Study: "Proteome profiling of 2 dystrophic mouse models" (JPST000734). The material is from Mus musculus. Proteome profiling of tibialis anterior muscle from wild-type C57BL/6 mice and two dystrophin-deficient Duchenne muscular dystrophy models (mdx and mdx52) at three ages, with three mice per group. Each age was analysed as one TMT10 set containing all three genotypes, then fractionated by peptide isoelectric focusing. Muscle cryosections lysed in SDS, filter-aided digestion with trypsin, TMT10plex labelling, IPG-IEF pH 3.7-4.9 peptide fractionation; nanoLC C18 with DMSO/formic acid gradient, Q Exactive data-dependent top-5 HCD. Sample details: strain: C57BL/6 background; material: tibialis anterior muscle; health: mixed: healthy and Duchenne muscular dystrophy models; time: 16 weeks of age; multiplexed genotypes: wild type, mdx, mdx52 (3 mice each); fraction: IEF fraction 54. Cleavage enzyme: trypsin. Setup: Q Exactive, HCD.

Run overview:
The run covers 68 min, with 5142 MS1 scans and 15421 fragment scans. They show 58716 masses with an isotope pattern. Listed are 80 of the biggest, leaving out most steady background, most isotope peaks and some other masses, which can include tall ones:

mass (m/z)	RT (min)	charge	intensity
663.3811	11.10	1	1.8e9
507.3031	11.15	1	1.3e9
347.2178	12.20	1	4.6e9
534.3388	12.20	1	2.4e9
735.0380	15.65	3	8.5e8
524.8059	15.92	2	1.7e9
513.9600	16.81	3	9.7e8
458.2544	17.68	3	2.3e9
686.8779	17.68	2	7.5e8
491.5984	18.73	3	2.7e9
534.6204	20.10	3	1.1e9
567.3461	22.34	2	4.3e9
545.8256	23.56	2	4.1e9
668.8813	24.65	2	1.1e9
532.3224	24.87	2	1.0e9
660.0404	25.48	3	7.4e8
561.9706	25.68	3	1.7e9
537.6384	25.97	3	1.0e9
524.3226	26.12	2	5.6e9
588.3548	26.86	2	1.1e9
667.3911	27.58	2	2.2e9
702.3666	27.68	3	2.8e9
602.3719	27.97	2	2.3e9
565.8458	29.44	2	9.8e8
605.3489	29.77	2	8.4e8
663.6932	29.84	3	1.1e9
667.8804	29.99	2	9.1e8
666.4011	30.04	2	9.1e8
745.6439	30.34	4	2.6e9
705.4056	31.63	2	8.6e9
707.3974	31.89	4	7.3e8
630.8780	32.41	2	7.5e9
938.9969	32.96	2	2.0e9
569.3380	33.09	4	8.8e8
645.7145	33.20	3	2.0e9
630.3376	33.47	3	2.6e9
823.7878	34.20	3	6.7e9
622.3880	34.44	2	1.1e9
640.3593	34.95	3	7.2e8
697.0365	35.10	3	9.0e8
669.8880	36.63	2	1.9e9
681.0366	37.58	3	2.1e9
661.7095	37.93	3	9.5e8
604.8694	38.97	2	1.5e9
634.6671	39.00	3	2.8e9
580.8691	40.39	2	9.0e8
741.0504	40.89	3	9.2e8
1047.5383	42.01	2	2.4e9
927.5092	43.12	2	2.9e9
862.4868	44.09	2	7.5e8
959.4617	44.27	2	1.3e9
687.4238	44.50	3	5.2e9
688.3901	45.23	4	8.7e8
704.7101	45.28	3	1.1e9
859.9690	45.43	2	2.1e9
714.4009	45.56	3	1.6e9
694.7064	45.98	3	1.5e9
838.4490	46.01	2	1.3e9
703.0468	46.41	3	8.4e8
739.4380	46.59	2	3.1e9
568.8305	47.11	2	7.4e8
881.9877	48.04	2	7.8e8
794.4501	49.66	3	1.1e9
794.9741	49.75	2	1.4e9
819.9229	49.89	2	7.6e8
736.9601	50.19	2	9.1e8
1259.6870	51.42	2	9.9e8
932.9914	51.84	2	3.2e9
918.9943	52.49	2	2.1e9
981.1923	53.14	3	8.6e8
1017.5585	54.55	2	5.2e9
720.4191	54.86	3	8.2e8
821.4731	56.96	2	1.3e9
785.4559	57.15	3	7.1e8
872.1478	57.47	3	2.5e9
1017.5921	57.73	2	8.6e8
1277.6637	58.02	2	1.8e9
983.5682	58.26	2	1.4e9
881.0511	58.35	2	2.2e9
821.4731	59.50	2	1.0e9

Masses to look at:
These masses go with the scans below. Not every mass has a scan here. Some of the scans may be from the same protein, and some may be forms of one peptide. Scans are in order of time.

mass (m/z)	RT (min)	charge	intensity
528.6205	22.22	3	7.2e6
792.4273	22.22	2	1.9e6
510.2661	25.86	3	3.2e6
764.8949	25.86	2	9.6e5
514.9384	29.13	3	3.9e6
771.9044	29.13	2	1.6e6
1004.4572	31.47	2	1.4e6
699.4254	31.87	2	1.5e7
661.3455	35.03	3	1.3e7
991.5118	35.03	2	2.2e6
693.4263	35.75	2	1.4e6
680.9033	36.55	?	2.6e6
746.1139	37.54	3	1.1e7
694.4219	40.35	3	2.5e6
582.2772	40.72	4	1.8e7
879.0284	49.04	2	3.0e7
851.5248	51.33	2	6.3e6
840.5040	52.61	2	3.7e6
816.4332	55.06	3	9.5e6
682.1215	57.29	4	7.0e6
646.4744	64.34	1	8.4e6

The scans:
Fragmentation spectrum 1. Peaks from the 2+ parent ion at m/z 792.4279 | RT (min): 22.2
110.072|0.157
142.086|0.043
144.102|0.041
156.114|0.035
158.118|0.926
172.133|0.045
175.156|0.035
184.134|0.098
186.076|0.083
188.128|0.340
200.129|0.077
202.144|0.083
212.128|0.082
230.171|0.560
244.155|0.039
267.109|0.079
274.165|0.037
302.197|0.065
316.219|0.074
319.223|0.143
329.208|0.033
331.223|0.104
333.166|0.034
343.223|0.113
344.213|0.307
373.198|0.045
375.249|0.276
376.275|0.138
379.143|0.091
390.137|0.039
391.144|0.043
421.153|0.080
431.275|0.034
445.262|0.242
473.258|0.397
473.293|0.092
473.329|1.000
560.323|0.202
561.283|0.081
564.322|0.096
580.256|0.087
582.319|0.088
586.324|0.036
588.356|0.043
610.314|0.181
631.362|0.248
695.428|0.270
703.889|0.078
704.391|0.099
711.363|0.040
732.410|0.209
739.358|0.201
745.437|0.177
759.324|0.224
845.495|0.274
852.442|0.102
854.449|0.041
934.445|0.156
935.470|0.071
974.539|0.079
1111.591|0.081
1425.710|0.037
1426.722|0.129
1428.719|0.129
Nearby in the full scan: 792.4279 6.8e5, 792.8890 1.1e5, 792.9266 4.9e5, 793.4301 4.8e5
Fragment ions: 376.275 [y1+], 473.293 [y2+], 560.323 [y3+], 631.362 [y4+], 732.410 [y5+], 845.495 [y6+], 974.539 [y7+], 1111.591 [y8+], 344.213 [b1+], 473.258 [b2+], 610.314 [b3+], 739.358 [b4+], 852.442 [b5+], 316.219 [a1+], 445.262 [a2+], 582.319 [a3+], 711.363 [a4+], 110.072 [Imm-H], 230.171 [tag ion]
Matches:
1. [+229.1629]-NEHELTASD[-18.0106]K[+229.1629], 90%
Source protein: Titin (Ttn, A2ASS6)

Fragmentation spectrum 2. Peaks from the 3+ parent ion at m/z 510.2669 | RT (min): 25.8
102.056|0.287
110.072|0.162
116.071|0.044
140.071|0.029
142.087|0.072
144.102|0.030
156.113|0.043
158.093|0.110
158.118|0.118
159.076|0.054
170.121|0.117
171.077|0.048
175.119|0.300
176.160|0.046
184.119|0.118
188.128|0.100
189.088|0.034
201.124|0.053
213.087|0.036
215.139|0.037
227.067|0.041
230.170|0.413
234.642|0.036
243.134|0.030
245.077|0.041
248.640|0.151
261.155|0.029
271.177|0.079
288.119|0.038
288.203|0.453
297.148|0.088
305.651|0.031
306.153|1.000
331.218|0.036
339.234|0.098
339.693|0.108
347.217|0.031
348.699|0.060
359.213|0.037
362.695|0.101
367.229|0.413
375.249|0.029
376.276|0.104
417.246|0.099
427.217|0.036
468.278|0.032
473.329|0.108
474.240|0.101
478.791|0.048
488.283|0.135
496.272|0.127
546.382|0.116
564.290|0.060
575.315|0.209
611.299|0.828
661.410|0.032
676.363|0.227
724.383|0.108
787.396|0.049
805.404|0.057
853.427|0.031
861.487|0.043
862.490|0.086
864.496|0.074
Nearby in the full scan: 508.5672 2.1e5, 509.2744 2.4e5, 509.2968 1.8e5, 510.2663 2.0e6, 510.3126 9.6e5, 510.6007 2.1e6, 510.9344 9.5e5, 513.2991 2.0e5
Fragment ions: 175.119 [y1+], 288.203 [y2+], 417.246 [y3+], 488.283 [y4+], 575.315 [y5+], 676.363 [y6+], 805.404 [y7+], 367.229 [b1+], 184.119 [b1++], 496.272 [b2+], 248.640 [b2++], 611.299 [b3+], 306.153 [b3++], 724.383 [b4+], 362.695 [b4++], 853.427 [b5+], 427.217 [b5++], 158.093 [y1-NH3+], 271.177 [y2-NH3+], 787.396 [y7-H2O+], 297.148 [b3-H2O++], 339.234 [a1+], 468.278 [a2+], 159.076 [int SA], 171.077 [int TS-H2O], 189.088 [int TS], 215.139 [int LE-CO], 227.067 [int ED-H2O], 243.134 [int LE], 245.077 [int ED], 288.119 [int SAE], 102.056 [Imm-E], 110.072 [Imm-H], 230.170 [tag ion]
Matches:
1. [+229.1629]-HEDLETSAELR, 99%
Source protein: Titin (Ttn, A2ASS6)

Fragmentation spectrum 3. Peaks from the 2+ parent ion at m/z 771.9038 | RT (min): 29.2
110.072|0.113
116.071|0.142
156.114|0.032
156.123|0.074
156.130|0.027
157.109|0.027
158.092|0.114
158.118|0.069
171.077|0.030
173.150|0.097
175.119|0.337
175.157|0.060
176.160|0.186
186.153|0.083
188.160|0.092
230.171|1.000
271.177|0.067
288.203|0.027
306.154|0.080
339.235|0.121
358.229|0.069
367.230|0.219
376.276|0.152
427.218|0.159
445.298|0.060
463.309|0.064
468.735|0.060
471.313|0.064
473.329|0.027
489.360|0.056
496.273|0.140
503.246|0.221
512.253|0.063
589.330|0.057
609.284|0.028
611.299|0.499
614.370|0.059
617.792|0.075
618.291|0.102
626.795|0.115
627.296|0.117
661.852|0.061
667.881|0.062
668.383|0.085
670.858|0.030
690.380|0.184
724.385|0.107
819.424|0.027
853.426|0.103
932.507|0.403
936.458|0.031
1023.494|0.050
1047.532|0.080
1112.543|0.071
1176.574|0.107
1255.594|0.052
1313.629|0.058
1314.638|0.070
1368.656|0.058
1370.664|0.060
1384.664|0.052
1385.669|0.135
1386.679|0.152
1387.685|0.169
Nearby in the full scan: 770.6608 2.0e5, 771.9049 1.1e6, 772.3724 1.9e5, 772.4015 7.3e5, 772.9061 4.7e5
Relative to scan 2, the neutral mass is about 14.01 Da heavier. Recurring here: scan 2's b1+, b2+, b3+, b4+, b5+, b5++, y1+ and y2+. Moved by the same mass: scan 2's y5+ to 589.330, y6+ to 690.380, y7+ to 819.424.
Fragment ions: 175.119 [y1+], 288.203 [y2+], 589.330 [y5+], 690.380 [y6+], 819.424 [y7+], 932.507 [y8+], 1047.532 [y9+], 1176.574 [y10+], 367.230 [b1+], 496.273 [b2+], 611.299 [b3+], 724.385 [b4+], 853.426 [b5+], 427.218 [b5++], 1112.543 [b8+], 1255.594 [b9+], 157.109 [y1-H2O+], 158.092 [y1-NH3+], 271.177 [y2-NH3+], 936.458 [b6-H2O+], 468.735 [b6-H2O++], 1023.494 [b7-H2O+], 512.253 [b7-H2O++], 339.235 [a1+], 110.072 [Imm-H], 230.171 [tag ion]
Matches:
1. [+229.1629]-HEDLETSAE[+14.0157]LR, 90%
Source protein: Titin (Ttn, A2ASS6)

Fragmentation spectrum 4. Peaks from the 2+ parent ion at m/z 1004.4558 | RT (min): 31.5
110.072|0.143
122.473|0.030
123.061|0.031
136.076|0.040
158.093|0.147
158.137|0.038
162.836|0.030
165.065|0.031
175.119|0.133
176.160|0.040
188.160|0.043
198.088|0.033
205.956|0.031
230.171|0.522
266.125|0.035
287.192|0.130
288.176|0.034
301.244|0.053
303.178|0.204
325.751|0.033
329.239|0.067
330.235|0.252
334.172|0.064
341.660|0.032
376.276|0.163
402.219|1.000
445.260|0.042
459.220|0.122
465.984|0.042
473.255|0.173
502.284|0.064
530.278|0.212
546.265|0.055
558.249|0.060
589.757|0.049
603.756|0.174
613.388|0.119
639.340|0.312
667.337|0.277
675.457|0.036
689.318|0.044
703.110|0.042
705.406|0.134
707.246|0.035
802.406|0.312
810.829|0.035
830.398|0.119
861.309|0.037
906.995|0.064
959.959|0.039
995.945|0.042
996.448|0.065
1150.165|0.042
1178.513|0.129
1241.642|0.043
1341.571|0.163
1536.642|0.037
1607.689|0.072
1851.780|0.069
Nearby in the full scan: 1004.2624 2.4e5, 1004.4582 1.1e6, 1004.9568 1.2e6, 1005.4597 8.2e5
Fragment ions: 175.119 [y1+], 303.178 [y3+], 546.265 [y5+], 689.318 [y6+], 802.406 [y7+], 1178.513 [y10+], 589.757 [y10++], 1341.571 [y11+], 287.192 [b1+], 402.219 [b2+], 473.255 [b3+], 530.278 [b4+], 667.337 [b5+], 830.398 [b6+], 603.756 [b9++], 158.093 [y1-NH3+], 445.260 [a3+], 502.284 [a4+], 639.340 [a5+], 995.945 [precursor-NH3++], 266.125 [int AGH], 110.072 [Imm-H], 136.076 [Imm-Y], 230.171 [tag ion], 996.448 [precursor-NH3++ isotope]
Matches:
1. [+229.1629]-GDAGHYSC[+57.0215]EIE[+14.0157]NEAGR, 85%
Source protein: Titin (Ttn, A2ASS6)

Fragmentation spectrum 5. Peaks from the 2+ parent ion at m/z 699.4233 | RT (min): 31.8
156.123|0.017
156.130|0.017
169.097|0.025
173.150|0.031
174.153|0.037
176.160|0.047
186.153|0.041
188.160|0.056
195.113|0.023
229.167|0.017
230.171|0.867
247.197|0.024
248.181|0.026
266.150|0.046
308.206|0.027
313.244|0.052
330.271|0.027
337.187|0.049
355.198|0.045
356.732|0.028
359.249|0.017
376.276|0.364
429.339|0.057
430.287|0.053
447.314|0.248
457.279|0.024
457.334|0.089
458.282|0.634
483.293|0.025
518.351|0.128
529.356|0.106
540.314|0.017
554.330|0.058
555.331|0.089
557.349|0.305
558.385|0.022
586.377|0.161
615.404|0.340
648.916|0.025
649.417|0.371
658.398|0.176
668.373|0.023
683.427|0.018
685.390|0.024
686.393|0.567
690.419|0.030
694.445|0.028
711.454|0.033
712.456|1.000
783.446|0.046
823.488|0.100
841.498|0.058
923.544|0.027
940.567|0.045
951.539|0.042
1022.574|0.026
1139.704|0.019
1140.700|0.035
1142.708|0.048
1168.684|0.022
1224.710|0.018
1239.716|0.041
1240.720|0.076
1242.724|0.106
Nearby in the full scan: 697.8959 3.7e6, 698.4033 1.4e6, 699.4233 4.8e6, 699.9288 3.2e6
Fragment ions: 376.276 [y1+], 447.314 [y2+], 518.351 [y3+], 615.404 [y4+], 308.206 [y4++], 712.456 [y5+], 356.732 [y5++], 841.498 [y6+], 940.567 [y7+], 458.282 [b1+], 557.349 [b2+], 686.393 [b3+], 783.446 [b4+], 951.539 [b6+], 1022.574 [b7+], 359.249 [y1-NH3+], 823.488 [y6-H2O+], 923.544 [y7-NH3+], 430.287 [a1+], 529.356 [a2+], 658.398 [a3+], 690.419 [precursor-H2O++], 169.097 [int PA], 195.113 [int PP], 266.150 [int PPA], 337.187 [int PPAA], 230.171 [tag ion]
Matches:
1. [+229.1629]-K[+100.0160]VEPPAAK[+229.1629], 90%
Source protein: Titin (Ttn, A2ASS6)

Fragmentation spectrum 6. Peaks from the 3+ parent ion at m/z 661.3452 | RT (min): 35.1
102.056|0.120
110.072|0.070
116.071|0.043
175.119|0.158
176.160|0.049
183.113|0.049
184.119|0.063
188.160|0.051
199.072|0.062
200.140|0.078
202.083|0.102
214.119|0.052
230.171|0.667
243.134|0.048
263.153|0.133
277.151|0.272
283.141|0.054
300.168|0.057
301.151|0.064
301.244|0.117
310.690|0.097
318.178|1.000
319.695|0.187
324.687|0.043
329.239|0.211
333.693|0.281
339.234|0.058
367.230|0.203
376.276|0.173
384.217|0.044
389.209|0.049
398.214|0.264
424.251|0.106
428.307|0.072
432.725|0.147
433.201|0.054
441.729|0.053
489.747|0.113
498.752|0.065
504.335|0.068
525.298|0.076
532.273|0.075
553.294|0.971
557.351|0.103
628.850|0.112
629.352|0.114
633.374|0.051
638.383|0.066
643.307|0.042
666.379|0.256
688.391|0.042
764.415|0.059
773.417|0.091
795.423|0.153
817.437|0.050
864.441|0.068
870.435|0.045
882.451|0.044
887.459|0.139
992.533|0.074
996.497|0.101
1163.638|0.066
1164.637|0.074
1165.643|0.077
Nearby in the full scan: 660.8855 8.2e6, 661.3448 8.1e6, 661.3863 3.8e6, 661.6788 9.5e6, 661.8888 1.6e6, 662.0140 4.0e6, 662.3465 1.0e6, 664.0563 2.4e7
Fragment ions: 175.119 [y1+], 318.178 [y2+], 433.201 [y3+], 532.273 [y4+], 773.417 [y6+], 887.459 [y7+], 367.230 [b1+], 184.119 [b1++], 424.251 [b2+], 553.294 [b3+], 277.151 [b3++], 666.379 [b4+], 333.693 [b4++], 795.423 [b5+], 398.214 [b5++], 882.451 [b6+], 441.729 [b6++], 996.497 [b7+], 498.752 [b7++], 300.168 [y2-H2O+], 301.151 [y2-NH3+], 643.307 [y5-NH3+], 870.435 [y7-NH3+], 324.687 [b4-H2O++], 389.209 [b5-H2O++], 864.441 [b6-H2O+], 432.725 [b6-H2O++], 489.747 [b7-H2O++], 339.234 [a1+], 525.298 [a3+], 638.383 [a4+], 202.083 [int SN], 214.119 [int NV], 243.134 [int EI], 102.056 [Imm-E], 110.072 [Imm-H], 230.171 [tag ion]
Matches:
1. [+229.1629]-HGEIESNVNLQVDE[+14.0157]R, 90%
Source protein: Titin (Ttn, A2ASS6)

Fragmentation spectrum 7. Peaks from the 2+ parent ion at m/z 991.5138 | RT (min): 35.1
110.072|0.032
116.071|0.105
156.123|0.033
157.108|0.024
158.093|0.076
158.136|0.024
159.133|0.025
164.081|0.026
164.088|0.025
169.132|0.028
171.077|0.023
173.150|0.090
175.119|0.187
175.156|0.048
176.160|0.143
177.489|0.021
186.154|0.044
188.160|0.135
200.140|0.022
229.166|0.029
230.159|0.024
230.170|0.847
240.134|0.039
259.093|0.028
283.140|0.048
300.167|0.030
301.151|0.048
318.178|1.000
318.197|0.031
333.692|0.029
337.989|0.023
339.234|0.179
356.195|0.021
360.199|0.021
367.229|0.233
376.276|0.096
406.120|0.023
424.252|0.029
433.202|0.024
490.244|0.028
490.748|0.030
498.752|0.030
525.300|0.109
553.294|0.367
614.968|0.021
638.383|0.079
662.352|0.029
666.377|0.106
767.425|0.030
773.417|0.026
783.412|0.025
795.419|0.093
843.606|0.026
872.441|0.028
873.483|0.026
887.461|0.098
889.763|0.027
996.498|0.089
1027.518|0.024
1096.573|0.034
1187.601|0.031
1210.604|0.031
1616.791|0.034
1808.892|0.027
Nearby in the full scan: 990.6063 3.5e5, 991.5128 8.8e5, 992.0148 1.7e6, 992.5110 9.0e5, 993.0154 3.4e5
Same neutral mass as scan 6, at another charge and at about the same time. Recurring here: that scan's b5+, b7+, b7++, y1+, y2+, y3+, y6+ and y7+.
Fragment ions: 175.119 [y1+], 318.178 [y2+], 433.202 [y3+], 773.417 [y6+], 887.461 [y7+], 1187.601 [y10+], 367.229 [b1+], 424.252 [b2+], 553.294 [b3+], 666.377 [b4+], 795.419 [b5+], 996.498 [b7+], 498.752 [b7++], 157.108 [y1-H2O+], 158.093 [y1-NH3+], 300.167 [y2-H2O+], 301.151 [y2-NH3+], 490.244 [b7-NH3++], 339.234 [a1+], 525.300 [a3+], 638.383 [a4+], 767.425 [a5+], 259.093 [int DE[+14.0157]], 356.195 [int NLQ], 110.072 [Imm-H], 230.170 [tag ion], 490.748 [b7-NH3++ isotope]
Matches:
1. [+229.1629]-HGEIESNVNLQVDE[+14.0157]R, 90%
Source protein: Titin (Ttn, A2ASS6)

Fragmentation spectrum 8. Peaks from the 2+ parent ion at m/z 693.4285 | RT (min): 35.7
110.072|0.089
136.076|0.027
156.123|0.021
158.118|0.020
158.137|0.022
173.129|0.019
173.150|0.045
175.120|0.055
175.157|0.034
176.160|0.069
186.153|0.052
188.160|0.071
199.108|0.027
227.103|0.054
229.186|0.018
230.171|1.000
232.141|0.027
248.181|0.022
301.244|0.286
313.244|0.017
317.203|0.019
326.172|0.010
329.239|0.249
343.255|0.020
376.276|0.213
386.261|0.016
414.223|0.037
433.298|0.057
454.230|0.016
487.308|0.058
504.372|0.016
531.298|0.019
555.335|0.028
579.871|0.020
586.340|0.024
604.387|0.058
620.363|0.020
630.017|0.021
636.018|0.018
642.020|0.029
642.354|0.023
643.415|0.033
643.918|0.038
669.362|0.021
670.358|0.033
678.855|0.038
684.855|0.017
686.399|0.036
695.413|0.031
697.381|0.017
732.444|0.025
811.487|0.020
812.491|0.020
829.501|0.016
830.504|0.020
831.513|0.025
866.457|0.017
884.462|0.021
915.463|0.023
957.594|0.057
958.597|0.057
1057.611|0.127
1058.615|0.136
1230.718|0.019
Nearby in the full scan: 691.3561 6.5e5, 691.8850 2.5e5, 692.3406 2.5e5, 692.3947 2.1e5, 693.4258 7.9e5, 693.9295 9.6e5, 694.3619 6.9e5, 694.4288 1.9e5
Fragment ions: 376.276 [y1+], 604.387 [y2+], 732.444 [y3+], 831.513 [y4+], 1057.611 [y6+], 329.239 [b1+], 555.335 [b3+], 301.244 [a1+], 326.172 [int PEV], 454.230 [int PEVQ], 230.171 [tag ion], 1058.615 [y6+ isotope]
Matches:
1. [+229.1629]-VPEVQK[+100.0160]K[+229.1629], 90%
Source protein: Titin (Ttn, A2ASS6)

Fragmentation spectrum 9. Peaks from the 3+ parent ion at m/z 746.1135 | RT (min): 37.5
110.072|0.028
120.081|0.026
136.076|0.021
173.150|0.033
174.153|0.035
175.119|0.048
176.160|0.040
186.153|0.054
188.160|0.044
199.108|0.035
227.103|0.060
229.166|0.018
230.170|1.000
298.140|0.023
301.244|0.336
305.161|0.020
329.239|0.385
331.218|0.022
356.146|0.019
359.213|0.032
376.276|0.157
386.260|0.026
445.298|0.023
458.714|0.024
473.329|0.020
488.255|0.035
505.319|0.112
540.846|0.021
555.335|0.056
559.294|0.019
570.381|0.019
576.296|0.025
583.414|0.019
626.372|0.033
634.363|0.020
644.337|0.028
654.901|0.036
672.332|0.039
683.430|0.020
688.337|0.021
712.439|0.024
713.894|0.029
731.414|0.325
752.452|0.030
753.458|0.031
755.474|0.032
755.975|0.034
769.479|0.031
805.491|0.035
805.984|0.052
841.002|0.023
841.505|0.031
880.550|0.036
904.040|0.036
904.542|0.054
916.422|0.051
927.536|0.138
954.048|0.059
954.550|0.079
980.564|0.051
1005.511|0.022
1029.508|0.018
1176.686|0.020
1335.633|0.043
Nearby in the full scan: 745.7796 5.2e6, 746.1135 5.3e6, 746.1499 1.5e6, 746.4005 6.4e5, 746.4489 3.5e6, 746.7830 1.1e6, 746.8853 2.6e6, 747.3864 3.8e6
Fragment ions: 376.276 [y1+], 505.319 [y2+], 634.363 [y3+], 731.414 [y4+], 927.536 [y6+], 841.002 [y10++], 954.048 [y12++], 329.239 [b1+], 555.335 [b3+], 626.372 [b4+], 540.846 [b6++], 654.901 [b7++], 301.244 [a1+], 199.108 [int PE-CO], 227.103 [int PE], 298.140 [int PEA], 356.146 [int PEE], 683.430 [int PK[+229.1629]K[+100.0160]], 752.452 [int PEAPK[+229.1629]], 980.564 [int PEAPK[+229.1629]K[+100.0160]], 230.170 [tag ion], 753.458 [int PEAPK[+229.1629] isotope], 841.505 [y10++ isotope], 954.550 [y12++ isotope]
Matches:
1. [+229.1629]-VPEAPK[+229.1629]K[+100.0160]PVPEEK[+229.1629] isolated at M+1, 90%
Source protein: Titin (Ttn, A2ASS6)

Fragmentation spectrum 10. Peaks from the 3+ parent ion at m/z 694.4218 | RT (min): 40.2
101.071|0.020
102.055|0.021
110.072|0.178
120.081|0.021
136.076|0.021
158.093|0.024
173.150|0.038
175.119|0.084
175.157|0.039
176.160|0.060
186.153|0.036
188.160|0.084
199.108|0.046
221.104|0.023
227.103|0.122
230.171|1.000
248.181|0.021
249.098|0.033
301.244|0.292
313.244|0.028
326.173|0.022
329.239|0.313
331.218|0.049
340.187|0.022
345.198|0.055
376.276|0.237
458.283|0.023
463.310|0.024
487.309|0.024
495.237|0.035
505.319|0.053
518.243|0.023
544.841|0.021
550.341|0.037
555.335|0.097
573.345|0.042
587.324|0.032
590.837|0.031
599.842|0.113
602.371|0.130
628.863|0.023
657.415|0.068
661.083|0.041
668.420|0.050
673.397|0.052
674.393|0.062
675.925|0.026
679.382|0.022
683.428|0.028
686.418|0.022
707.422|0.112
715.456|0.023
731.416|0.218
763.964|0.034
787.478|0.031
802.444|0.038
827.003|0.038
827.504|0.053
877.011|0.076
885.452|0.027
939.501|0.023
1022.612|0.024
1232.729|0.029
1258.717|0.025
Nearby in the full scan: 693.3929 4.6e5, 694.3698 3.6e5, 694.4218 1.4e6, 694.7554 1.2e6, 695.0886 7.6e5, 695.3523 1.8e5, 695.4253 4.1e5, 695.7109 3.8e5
Fragment ions: 376.276 [y1+], 505.319 [y2+], 731.416 [y4+], 544.841 [y5++], 707.422 [y7++], 763.964 [y8++], 877.011 [y10++], 329.239 [b1+], 555.335 [b3+], 668.420 [b4+], 675.925 [b7++], 487.309 [y2-H2O+], 301.244 [a1+], 340.187 [int PEI], 683.428 [int PK[+100.0160]K[+229.1629]], 1022.612 [int PEIPK[+100.0160]K[+229.1629]], 102.055 [Imm-E], 230.171 [tag ion]
Matches:
1. [+229.1629]-VPEIPK[+100.0160]K[+229.1629]PEEK[+229.1629], 85%
Source protein: Titin (Ttn, A2ASS6)

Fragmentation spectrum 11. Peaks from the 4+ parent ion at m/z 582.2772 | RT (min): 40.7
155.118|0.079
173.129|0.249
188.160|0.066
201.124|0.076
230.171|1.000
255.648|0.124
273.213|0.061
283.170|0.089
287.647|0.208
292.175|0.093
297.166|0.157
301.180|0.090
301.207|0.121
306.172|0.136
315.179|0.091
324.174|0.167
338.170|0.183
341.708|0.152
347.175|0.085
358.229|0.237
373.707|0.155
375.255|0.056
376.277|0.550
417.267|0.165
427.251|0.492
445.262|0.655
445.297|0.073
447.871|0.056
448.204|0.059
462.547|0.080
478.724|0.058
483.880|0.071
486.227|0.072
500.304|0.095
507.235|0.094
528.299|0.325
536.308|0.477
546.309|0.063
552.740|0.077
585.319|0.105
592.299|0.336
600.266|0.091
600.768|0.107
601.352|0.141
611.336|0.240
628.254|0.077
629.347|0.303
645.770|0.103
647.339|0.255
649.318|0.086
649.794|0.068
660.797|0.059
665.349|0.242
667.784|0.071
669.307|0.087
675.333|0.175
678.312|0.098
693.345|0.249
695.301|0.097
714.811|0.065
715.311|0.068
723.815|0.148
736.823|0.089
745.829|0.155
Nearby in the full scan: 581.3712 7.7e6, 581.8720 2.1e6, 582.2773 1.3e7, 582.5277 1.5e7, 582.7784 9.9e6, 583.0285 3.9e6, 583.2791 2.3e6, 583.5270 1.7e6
Fragment ions: 376.277 [y1+], 536.308 [y2+], 667.784 [y9++], 301.207 [b1+], 358.229 [b2+], 445.262 [b3+], 592.299 [b4+], 693.345 [b5+], 427.251 [b3-H2O+], 528.299 [b4-CH4SO+], 629.347 [b5-CH4SO+], 675.333 [b5-H2O+], 273.213 [a1+], 417.267 [a3+], 665.349 [a5+], 230.171 [tag ion]
Matches:
1. [+229.1629]-AGSM[+15.9949]TVTVGETC[+57.0215]ALEC[+57.0215]K[+229.1629], carrying a calcium ion in place of two protons (+37.947 Da) at an undetermined site, 90%
Source protein: Titin (Ttn, A2ASS6)

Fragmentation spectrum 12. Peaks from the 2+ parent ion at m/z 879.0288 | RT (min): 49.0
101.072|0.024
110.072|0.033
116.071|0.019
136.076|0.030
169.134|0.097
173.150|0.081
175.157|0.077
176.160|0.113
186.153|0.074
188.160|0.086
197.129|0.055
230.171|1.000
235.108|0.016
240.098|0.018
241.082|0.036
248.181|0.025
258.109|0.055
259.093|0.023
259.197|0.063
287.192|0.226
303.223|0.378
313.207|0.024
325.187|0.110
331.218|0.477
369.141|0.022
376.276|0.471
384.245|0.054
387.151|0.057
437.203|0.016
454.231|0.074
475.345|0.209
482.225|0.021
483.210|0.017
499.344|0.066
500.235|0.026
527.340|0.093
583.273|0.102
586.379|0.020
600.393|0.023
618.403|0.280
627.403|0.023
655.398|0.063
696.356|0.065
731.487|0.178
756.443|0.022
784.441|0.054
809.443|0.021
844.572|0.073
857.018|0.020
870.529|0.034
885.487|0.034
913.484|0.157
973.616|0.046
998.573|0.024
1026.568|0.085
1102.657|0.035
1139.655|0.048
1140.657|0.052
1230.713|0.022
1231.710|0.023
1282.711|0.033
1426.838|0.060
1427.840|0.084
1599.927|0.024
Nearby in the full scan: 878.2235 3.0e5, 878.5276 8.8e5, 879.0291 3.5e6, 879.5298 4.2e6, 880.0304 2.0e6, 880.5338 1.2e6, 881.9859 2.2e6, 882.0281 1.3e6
Fragment ions: 376.276 [y1+], 475.345 [y2+], 618.403 [y3+], 731.487 [y4+], 844.572 [y5+], 973.616 [y6+], 1102.657 [y7+], 1230.713 [y8+], 1426.838 [y10+], 331.218 [b1+], 527.340 [b3+], 655.398 [b4+], 784.441 [b5+], 913.484 [b6+], 1026.568 [b7+], 1139.655 [b8+], 1282.711 [b9+], 600.393 [y3-H2O+], 303.223 [a1+], 499.344 [a3+], 627.403 [a4+], 756.443 [a5+], 885.487 [a6+], 998.573 [a7+], 169.134 [int PV-CO], 197.129 [int PV], 240.098 [int QE-H2O], 241.082 [int EE-H2O], 258.109 [int QE], 259.093 [int EE], 325.187 [int PVQ], 369.141 [int QEE-H2O], 387.151 [int QEE], 454.231 [int PVQE], 500.235 [int QEEI], 583.273 [int PVQEE], 696.356 [int PVQEEI], 101.072 [Imm-Q], 230.171 [tag ion], 1140.657 [b8+ isotope], 1231.710 [y8+ isotope], 1427.840 [y10+ isotope]
Matches:
1. [+229.1629]-TPVQEEIIE[+14.0157]VK[+229.1629], 90%
Source protein: Titin (Ttn, A2ASS6)

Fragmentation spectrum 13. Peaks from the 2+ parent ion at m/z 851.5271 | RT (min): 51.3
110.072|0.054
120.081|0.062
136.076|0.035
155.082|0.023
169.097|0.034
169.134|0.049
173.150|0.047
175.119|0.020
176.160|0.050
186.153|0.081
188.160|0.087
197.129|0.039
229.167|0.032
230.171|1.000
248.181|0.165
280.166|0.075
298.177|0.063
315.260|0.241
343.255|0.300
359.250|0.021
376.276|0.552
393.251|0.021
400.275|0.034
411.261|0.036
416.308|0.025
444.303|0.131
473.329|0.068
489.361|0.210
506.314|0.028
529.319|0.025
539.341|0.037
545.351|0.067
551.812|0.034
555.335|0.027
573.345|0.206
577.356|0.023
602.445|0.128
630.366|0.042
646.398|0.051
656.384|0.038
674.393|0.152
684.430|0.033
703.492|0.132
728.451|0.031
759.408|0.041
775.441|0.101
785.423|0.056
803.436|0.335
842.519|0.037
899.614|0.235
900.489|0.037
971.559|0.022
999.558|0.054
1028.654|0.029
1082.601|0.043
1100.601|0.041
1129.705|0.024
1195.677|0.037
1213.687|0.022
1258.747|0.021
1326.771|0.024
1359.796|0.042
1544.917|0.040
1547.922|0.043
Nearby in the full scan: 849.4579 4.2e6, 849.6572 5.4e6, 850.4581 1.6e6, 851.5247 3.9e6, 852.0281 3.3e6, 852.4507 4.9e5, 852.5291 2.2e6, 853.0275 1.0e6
Fragment ions: 376.276 [y1+], 489.361 [y2+], 602.445 [y3+], 703.492 [y4+], 899.614 [y6+], 1028.654 [y7+], 1129.705 [y8+], 1258.747 [y9+], 1359.796 [y10+], 343.255 [b1+], 444.303 [b2+], 573.345 [b3+], 674.393 [b4+], 803.436 [b5+], 900.489 [b6+], 999.558 [b7+], 1100.601 [b8+], 1213.687 [b9+], 1326.771 [b10+], 359.250 [y1-NH3+], 506.314 [y7-NH3++], 555.335 [b3-H2O+], 656.384 [b4-H2O+], 785.423 [b5-H2O+], 1082.601 [b8-H2O+], 1195.677 [b9-H2O+], 315.260 [a1+], 416.308 [a2+], 545.351 [a3+], 646.398 [a4+], 775.441 [a5+], 971.559 [a7+], 842.519 [precursor-H2O++], 169.134 [int PV-CO], 197.129 [int PV], 280.166 [int PVT-H2O], 298.177 [int PVT], 411.261 [int PVTL], 230.171 [tag ion]
Matches:
1. [+229.1629]-LTQ[+0.9840]TEPVTLIK[+229.1629], 99%
Source protein: Titin (Ttn, A2ASS6)

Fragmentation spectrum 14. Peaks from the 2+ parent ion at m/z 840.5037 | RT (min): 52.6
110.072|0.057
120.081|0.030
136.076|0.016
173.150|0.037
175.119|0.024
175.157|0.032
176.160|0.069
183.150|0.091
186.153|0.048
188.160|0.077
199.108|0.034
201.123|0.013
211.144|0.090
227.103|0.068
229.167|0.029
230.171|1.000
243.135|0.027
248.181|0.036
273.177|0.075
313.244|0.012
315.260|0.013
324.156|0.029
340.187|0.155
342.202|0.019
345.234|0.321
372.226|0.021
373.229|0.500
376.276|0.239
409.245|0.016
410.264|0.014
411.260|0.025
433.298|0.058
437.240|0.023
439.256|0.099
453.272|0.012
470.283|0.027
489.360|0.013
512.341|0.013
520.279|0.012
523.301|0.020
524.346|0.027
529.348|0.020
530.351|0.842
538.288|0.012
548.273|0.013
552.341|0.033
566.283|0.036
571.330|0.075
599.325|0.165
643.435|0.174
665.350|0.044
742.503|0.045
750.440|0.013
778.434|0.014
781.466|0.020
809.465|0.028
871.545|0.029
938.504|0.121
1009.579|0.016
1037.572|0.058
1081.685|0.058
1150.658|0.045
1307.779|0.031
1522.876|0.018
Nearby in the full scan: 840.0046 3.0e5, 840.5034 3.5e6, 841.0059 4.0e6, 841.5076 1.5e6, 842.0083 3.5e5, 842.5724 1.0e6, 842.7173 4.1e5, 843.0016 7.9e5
Fragment ions: 376.276 [y1+], 433.298 [y2+], 530.351 [y3+], 643.435 [y4+], 742.503 [y5+], 871.545 [y6+], 1081.685 [y8+], 1307.779 [y10+], 373.229 [b1+], 470.283 [b2+], 599.325 [b3+], 809.465 [b5+], 938.504 [b6+], 1037.572 [b7+], 1150.658 [b8+], 512.341 [y3-H2O+], 345.234 [a1+], 571.330 [a3+], 781.466 [a5+], 1009.579 [a7+], 183.150 [int PL-CO], 199.108 [int PE-CO], 211.144 [int PL], 227.103 [int PE], 243.135 [int LE], 324.156 [int PEP], 340.187 [int EPL], 342.202 [int LEV], 437.240 [int PEPL], 439.256 [int PLEV], 552.341 [int PLEVL], 566.283 [int PEPLE], 665.350 [int PEPLEV], 230.171 [tag ion]
Matches:
1. [+229.1629]-E[+14.0157]PEPLEVLPGK[+229.1629], 90%
Source protein: Titin (Ttn, A2ASS6)

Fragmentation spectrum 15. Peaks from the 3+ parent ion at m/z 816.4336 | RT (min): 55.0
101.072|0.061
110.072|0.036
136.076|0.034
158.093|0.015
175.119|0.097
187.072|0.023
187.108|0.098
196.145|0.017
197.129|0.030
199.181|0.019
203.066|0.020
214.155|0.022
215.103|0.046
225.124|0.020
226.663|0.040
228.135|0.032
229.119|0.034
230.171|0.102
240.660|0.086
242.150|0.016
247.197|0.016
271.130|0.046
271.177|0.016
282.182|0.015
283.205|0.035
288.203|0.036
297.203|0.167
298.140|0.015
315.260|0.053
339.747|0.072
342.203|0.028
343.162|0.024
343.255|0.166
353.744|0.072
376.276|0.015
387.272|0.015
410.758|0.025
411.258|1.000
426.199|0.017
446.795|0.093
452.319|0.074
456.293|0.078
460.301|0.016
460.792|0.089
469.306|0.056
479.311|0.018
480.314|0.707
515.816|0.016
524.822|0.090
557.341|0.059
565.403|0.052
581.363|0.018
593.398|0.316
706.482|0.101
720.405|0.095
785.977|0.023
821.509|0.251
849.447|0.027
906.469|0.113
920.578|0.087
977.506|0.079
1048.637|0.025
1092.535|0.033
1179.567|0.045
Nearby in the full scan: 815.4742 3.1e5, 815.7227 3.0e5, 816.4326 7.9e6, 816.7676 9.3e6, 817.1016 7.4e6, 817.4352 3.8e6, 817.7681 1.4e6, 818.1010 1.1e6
Fragment ions: none made
Matches: unknown

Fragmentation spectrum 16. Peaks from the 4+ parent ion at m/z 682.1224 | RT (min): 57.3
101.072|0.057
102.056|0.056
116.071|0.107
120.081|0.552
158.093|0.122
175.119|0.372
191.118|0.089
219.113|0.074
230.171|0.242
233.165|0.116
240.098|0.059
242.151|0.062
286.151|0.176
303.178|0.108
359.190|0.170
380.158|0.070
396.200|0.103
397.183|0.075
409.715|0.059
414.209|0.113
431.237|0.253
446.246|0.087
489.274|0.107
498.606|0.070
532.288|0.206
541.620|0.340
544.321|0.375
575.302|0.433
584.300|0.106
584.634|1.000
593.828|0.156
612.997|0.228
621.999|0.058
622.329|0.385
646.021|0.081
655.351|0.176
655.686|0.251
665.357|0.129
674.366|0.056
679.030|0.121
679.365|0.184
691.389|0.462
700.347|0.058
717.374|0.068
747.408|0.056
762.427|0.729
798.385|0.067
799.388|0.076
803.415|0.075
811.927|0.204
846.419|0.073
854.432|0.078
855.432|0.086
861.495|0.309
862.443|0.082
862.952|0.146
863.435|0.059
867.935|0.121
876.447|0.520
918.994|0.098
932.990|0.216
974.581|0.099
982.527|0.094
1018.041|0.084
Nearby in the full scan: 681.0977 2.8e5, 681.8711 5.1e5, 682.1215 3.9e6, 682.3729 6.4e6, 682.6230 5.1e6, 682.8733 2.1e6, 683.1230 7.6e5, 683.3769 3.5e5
Fragment ions: 175.119 [y1+], 303.178 [y2+], 431.237 [y3+], 544.321 [y4+], 691.389 [y5+], 762.427 [y6+], 861.495 [y7+], 974.581 [y8+], 446.246 [b2+], 717.374 [b4+], 359.190 [b4++], 846.419 [b5+], 747.408 [b8++], 498.606 [b8+++], 811.927 [b9++], 541.620 [b9+++], 876.447 [b10++], 584.634 [b10+++], 932.990 [b11++], 622.329 [b11+++], 982.527 [b12++], 655.351 [b12+++], 1018.041 [b13++], 679.030 [b13+++], 158.093 [y1-NH3+], 286.151 [y2-NH3+], 414.209 [y3-NH3+], 674.366 [y5-NH3+], 700.347 [b4-NH3+], 593.828 [b6-NH3++], 665.357 [b7-NH3++], 803.415 [b9-NH3++], 867.935 [b10-NH3++], 191.118 [int AF-CO], 219.113 [int AF], 242.151 [int IQ], 101.072 [Imm-Q], 102.056 [Imm-E], 120.081 [Imm-F], 230.171 [tag ion], 655.686 [b12+++ isotope], 679.365 [b13+++ isotope]
Matches:
1. [+229.1629]-SERDEK[+229.1629]E[+14.0157]FEELVAFIQQR, 70%
2. [+229.1629]-SERDEK[+229.1629]EFE[+14.0157]ELVAFIQQR, 10%
3. [+229.1629]-SERDE[+14.0157]K[+229.1629]EFEELVAFIQQR, 10%
Same sequence; the site is what is uncertain.
Source protein: Titin (Ttn, A2ASS6)

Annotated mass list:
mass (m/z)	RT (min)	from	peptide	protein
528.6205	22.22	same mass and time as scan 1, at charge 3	[+229.1629]-NEHELTASD[-18.0106]K[+229.1629]	Ttn
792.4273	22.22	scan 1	[+229.1629]-NEHELTASD[-18.0106]K[+229.1629]	Ttn
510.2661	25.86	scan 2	[+229.1629]-HEDLETSAELR	Ttn
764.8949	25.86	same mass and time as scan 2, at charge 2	[+229.1629]-HEDLETSAELR	Ttn
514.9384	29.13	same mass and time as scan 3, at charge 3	[+229.1629]-HEDLETSAE[+14.0157]LR	Ttn
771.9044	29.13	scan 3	[+229.1629]-HEDLETSAE[+14.0157]LR	Ttn
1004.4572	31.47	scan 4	[+229.1629]-GDAGHYSC[+57.0215]EIE[+14.0157]NEAGR	Ttn
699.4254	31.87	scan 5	[+229.1629]-K[+100.0160]VEPPAAK[+229.1629]	Ttn
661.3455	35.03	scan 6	[+229.1629]-HGEIESNVNLQVDE[+14.0157]R	Ttn
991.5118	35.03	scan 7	[+229.1629]-HGEIESNVNLQVDE[+14.0157]R	Ttn
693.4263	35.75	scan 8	[+229.1629]-VPEVQK[+100.0160]K[+229.1629]	Ttn
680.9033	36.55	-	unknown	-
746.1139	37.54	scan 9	[+229.1629]-VPEAPK[+229.1629]K[+100.0160]PVPEEK[+229.1629] isolated at M+1	Ttn
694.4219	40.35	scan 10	[+229.1629]-VPEIPK[+100.0160]K[+229.1629]PEEK[+229.1629]	Ttn
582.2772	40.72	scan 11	[+229.1629]-AGSM[+15.9949]TVTVGETC[+57.0215]ALEC[+57.0215]K[+229.1629] and a calcium ion in place of two protons (+37.947 Da), position not fixed by the fragments	Ttn
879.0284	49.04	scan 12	[+229.1629]-TPVQEEIIE[+14.0157]VK[+229.1629]	Ttn
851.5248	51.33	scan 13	[+229.1629]-LTQ[+0.9840]TEPVTLIK[+229.1629]	Ttn
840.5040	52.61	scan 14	[+229.1629]-E[+14.0157]PEPLEVLPGK[+229.1629]	Ttn
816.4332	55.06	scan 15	unknown	-
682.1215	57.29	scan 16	[+229.1629]-SERDEK[+229.1629]E[+14.0157]FEELVAFIQQR (site uncertain)	Ttn
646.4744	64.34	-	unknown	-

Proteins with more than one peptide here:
- Scans 1, 2, 3, 4, 5, 6, 7, 8, 9, 10, 11, 12, 13, 14 and 16: 13 peptides of Titin (Ttn, A2ASS6). These scans cover residues 6348-6357, 6598-6614, 6786-6796, 6939-6954, 9421-9435, 9520-9548, 9706-9716, 10107-10117, 10147-10153, 10194-10214 and 10882-10892 of its 35213 residues.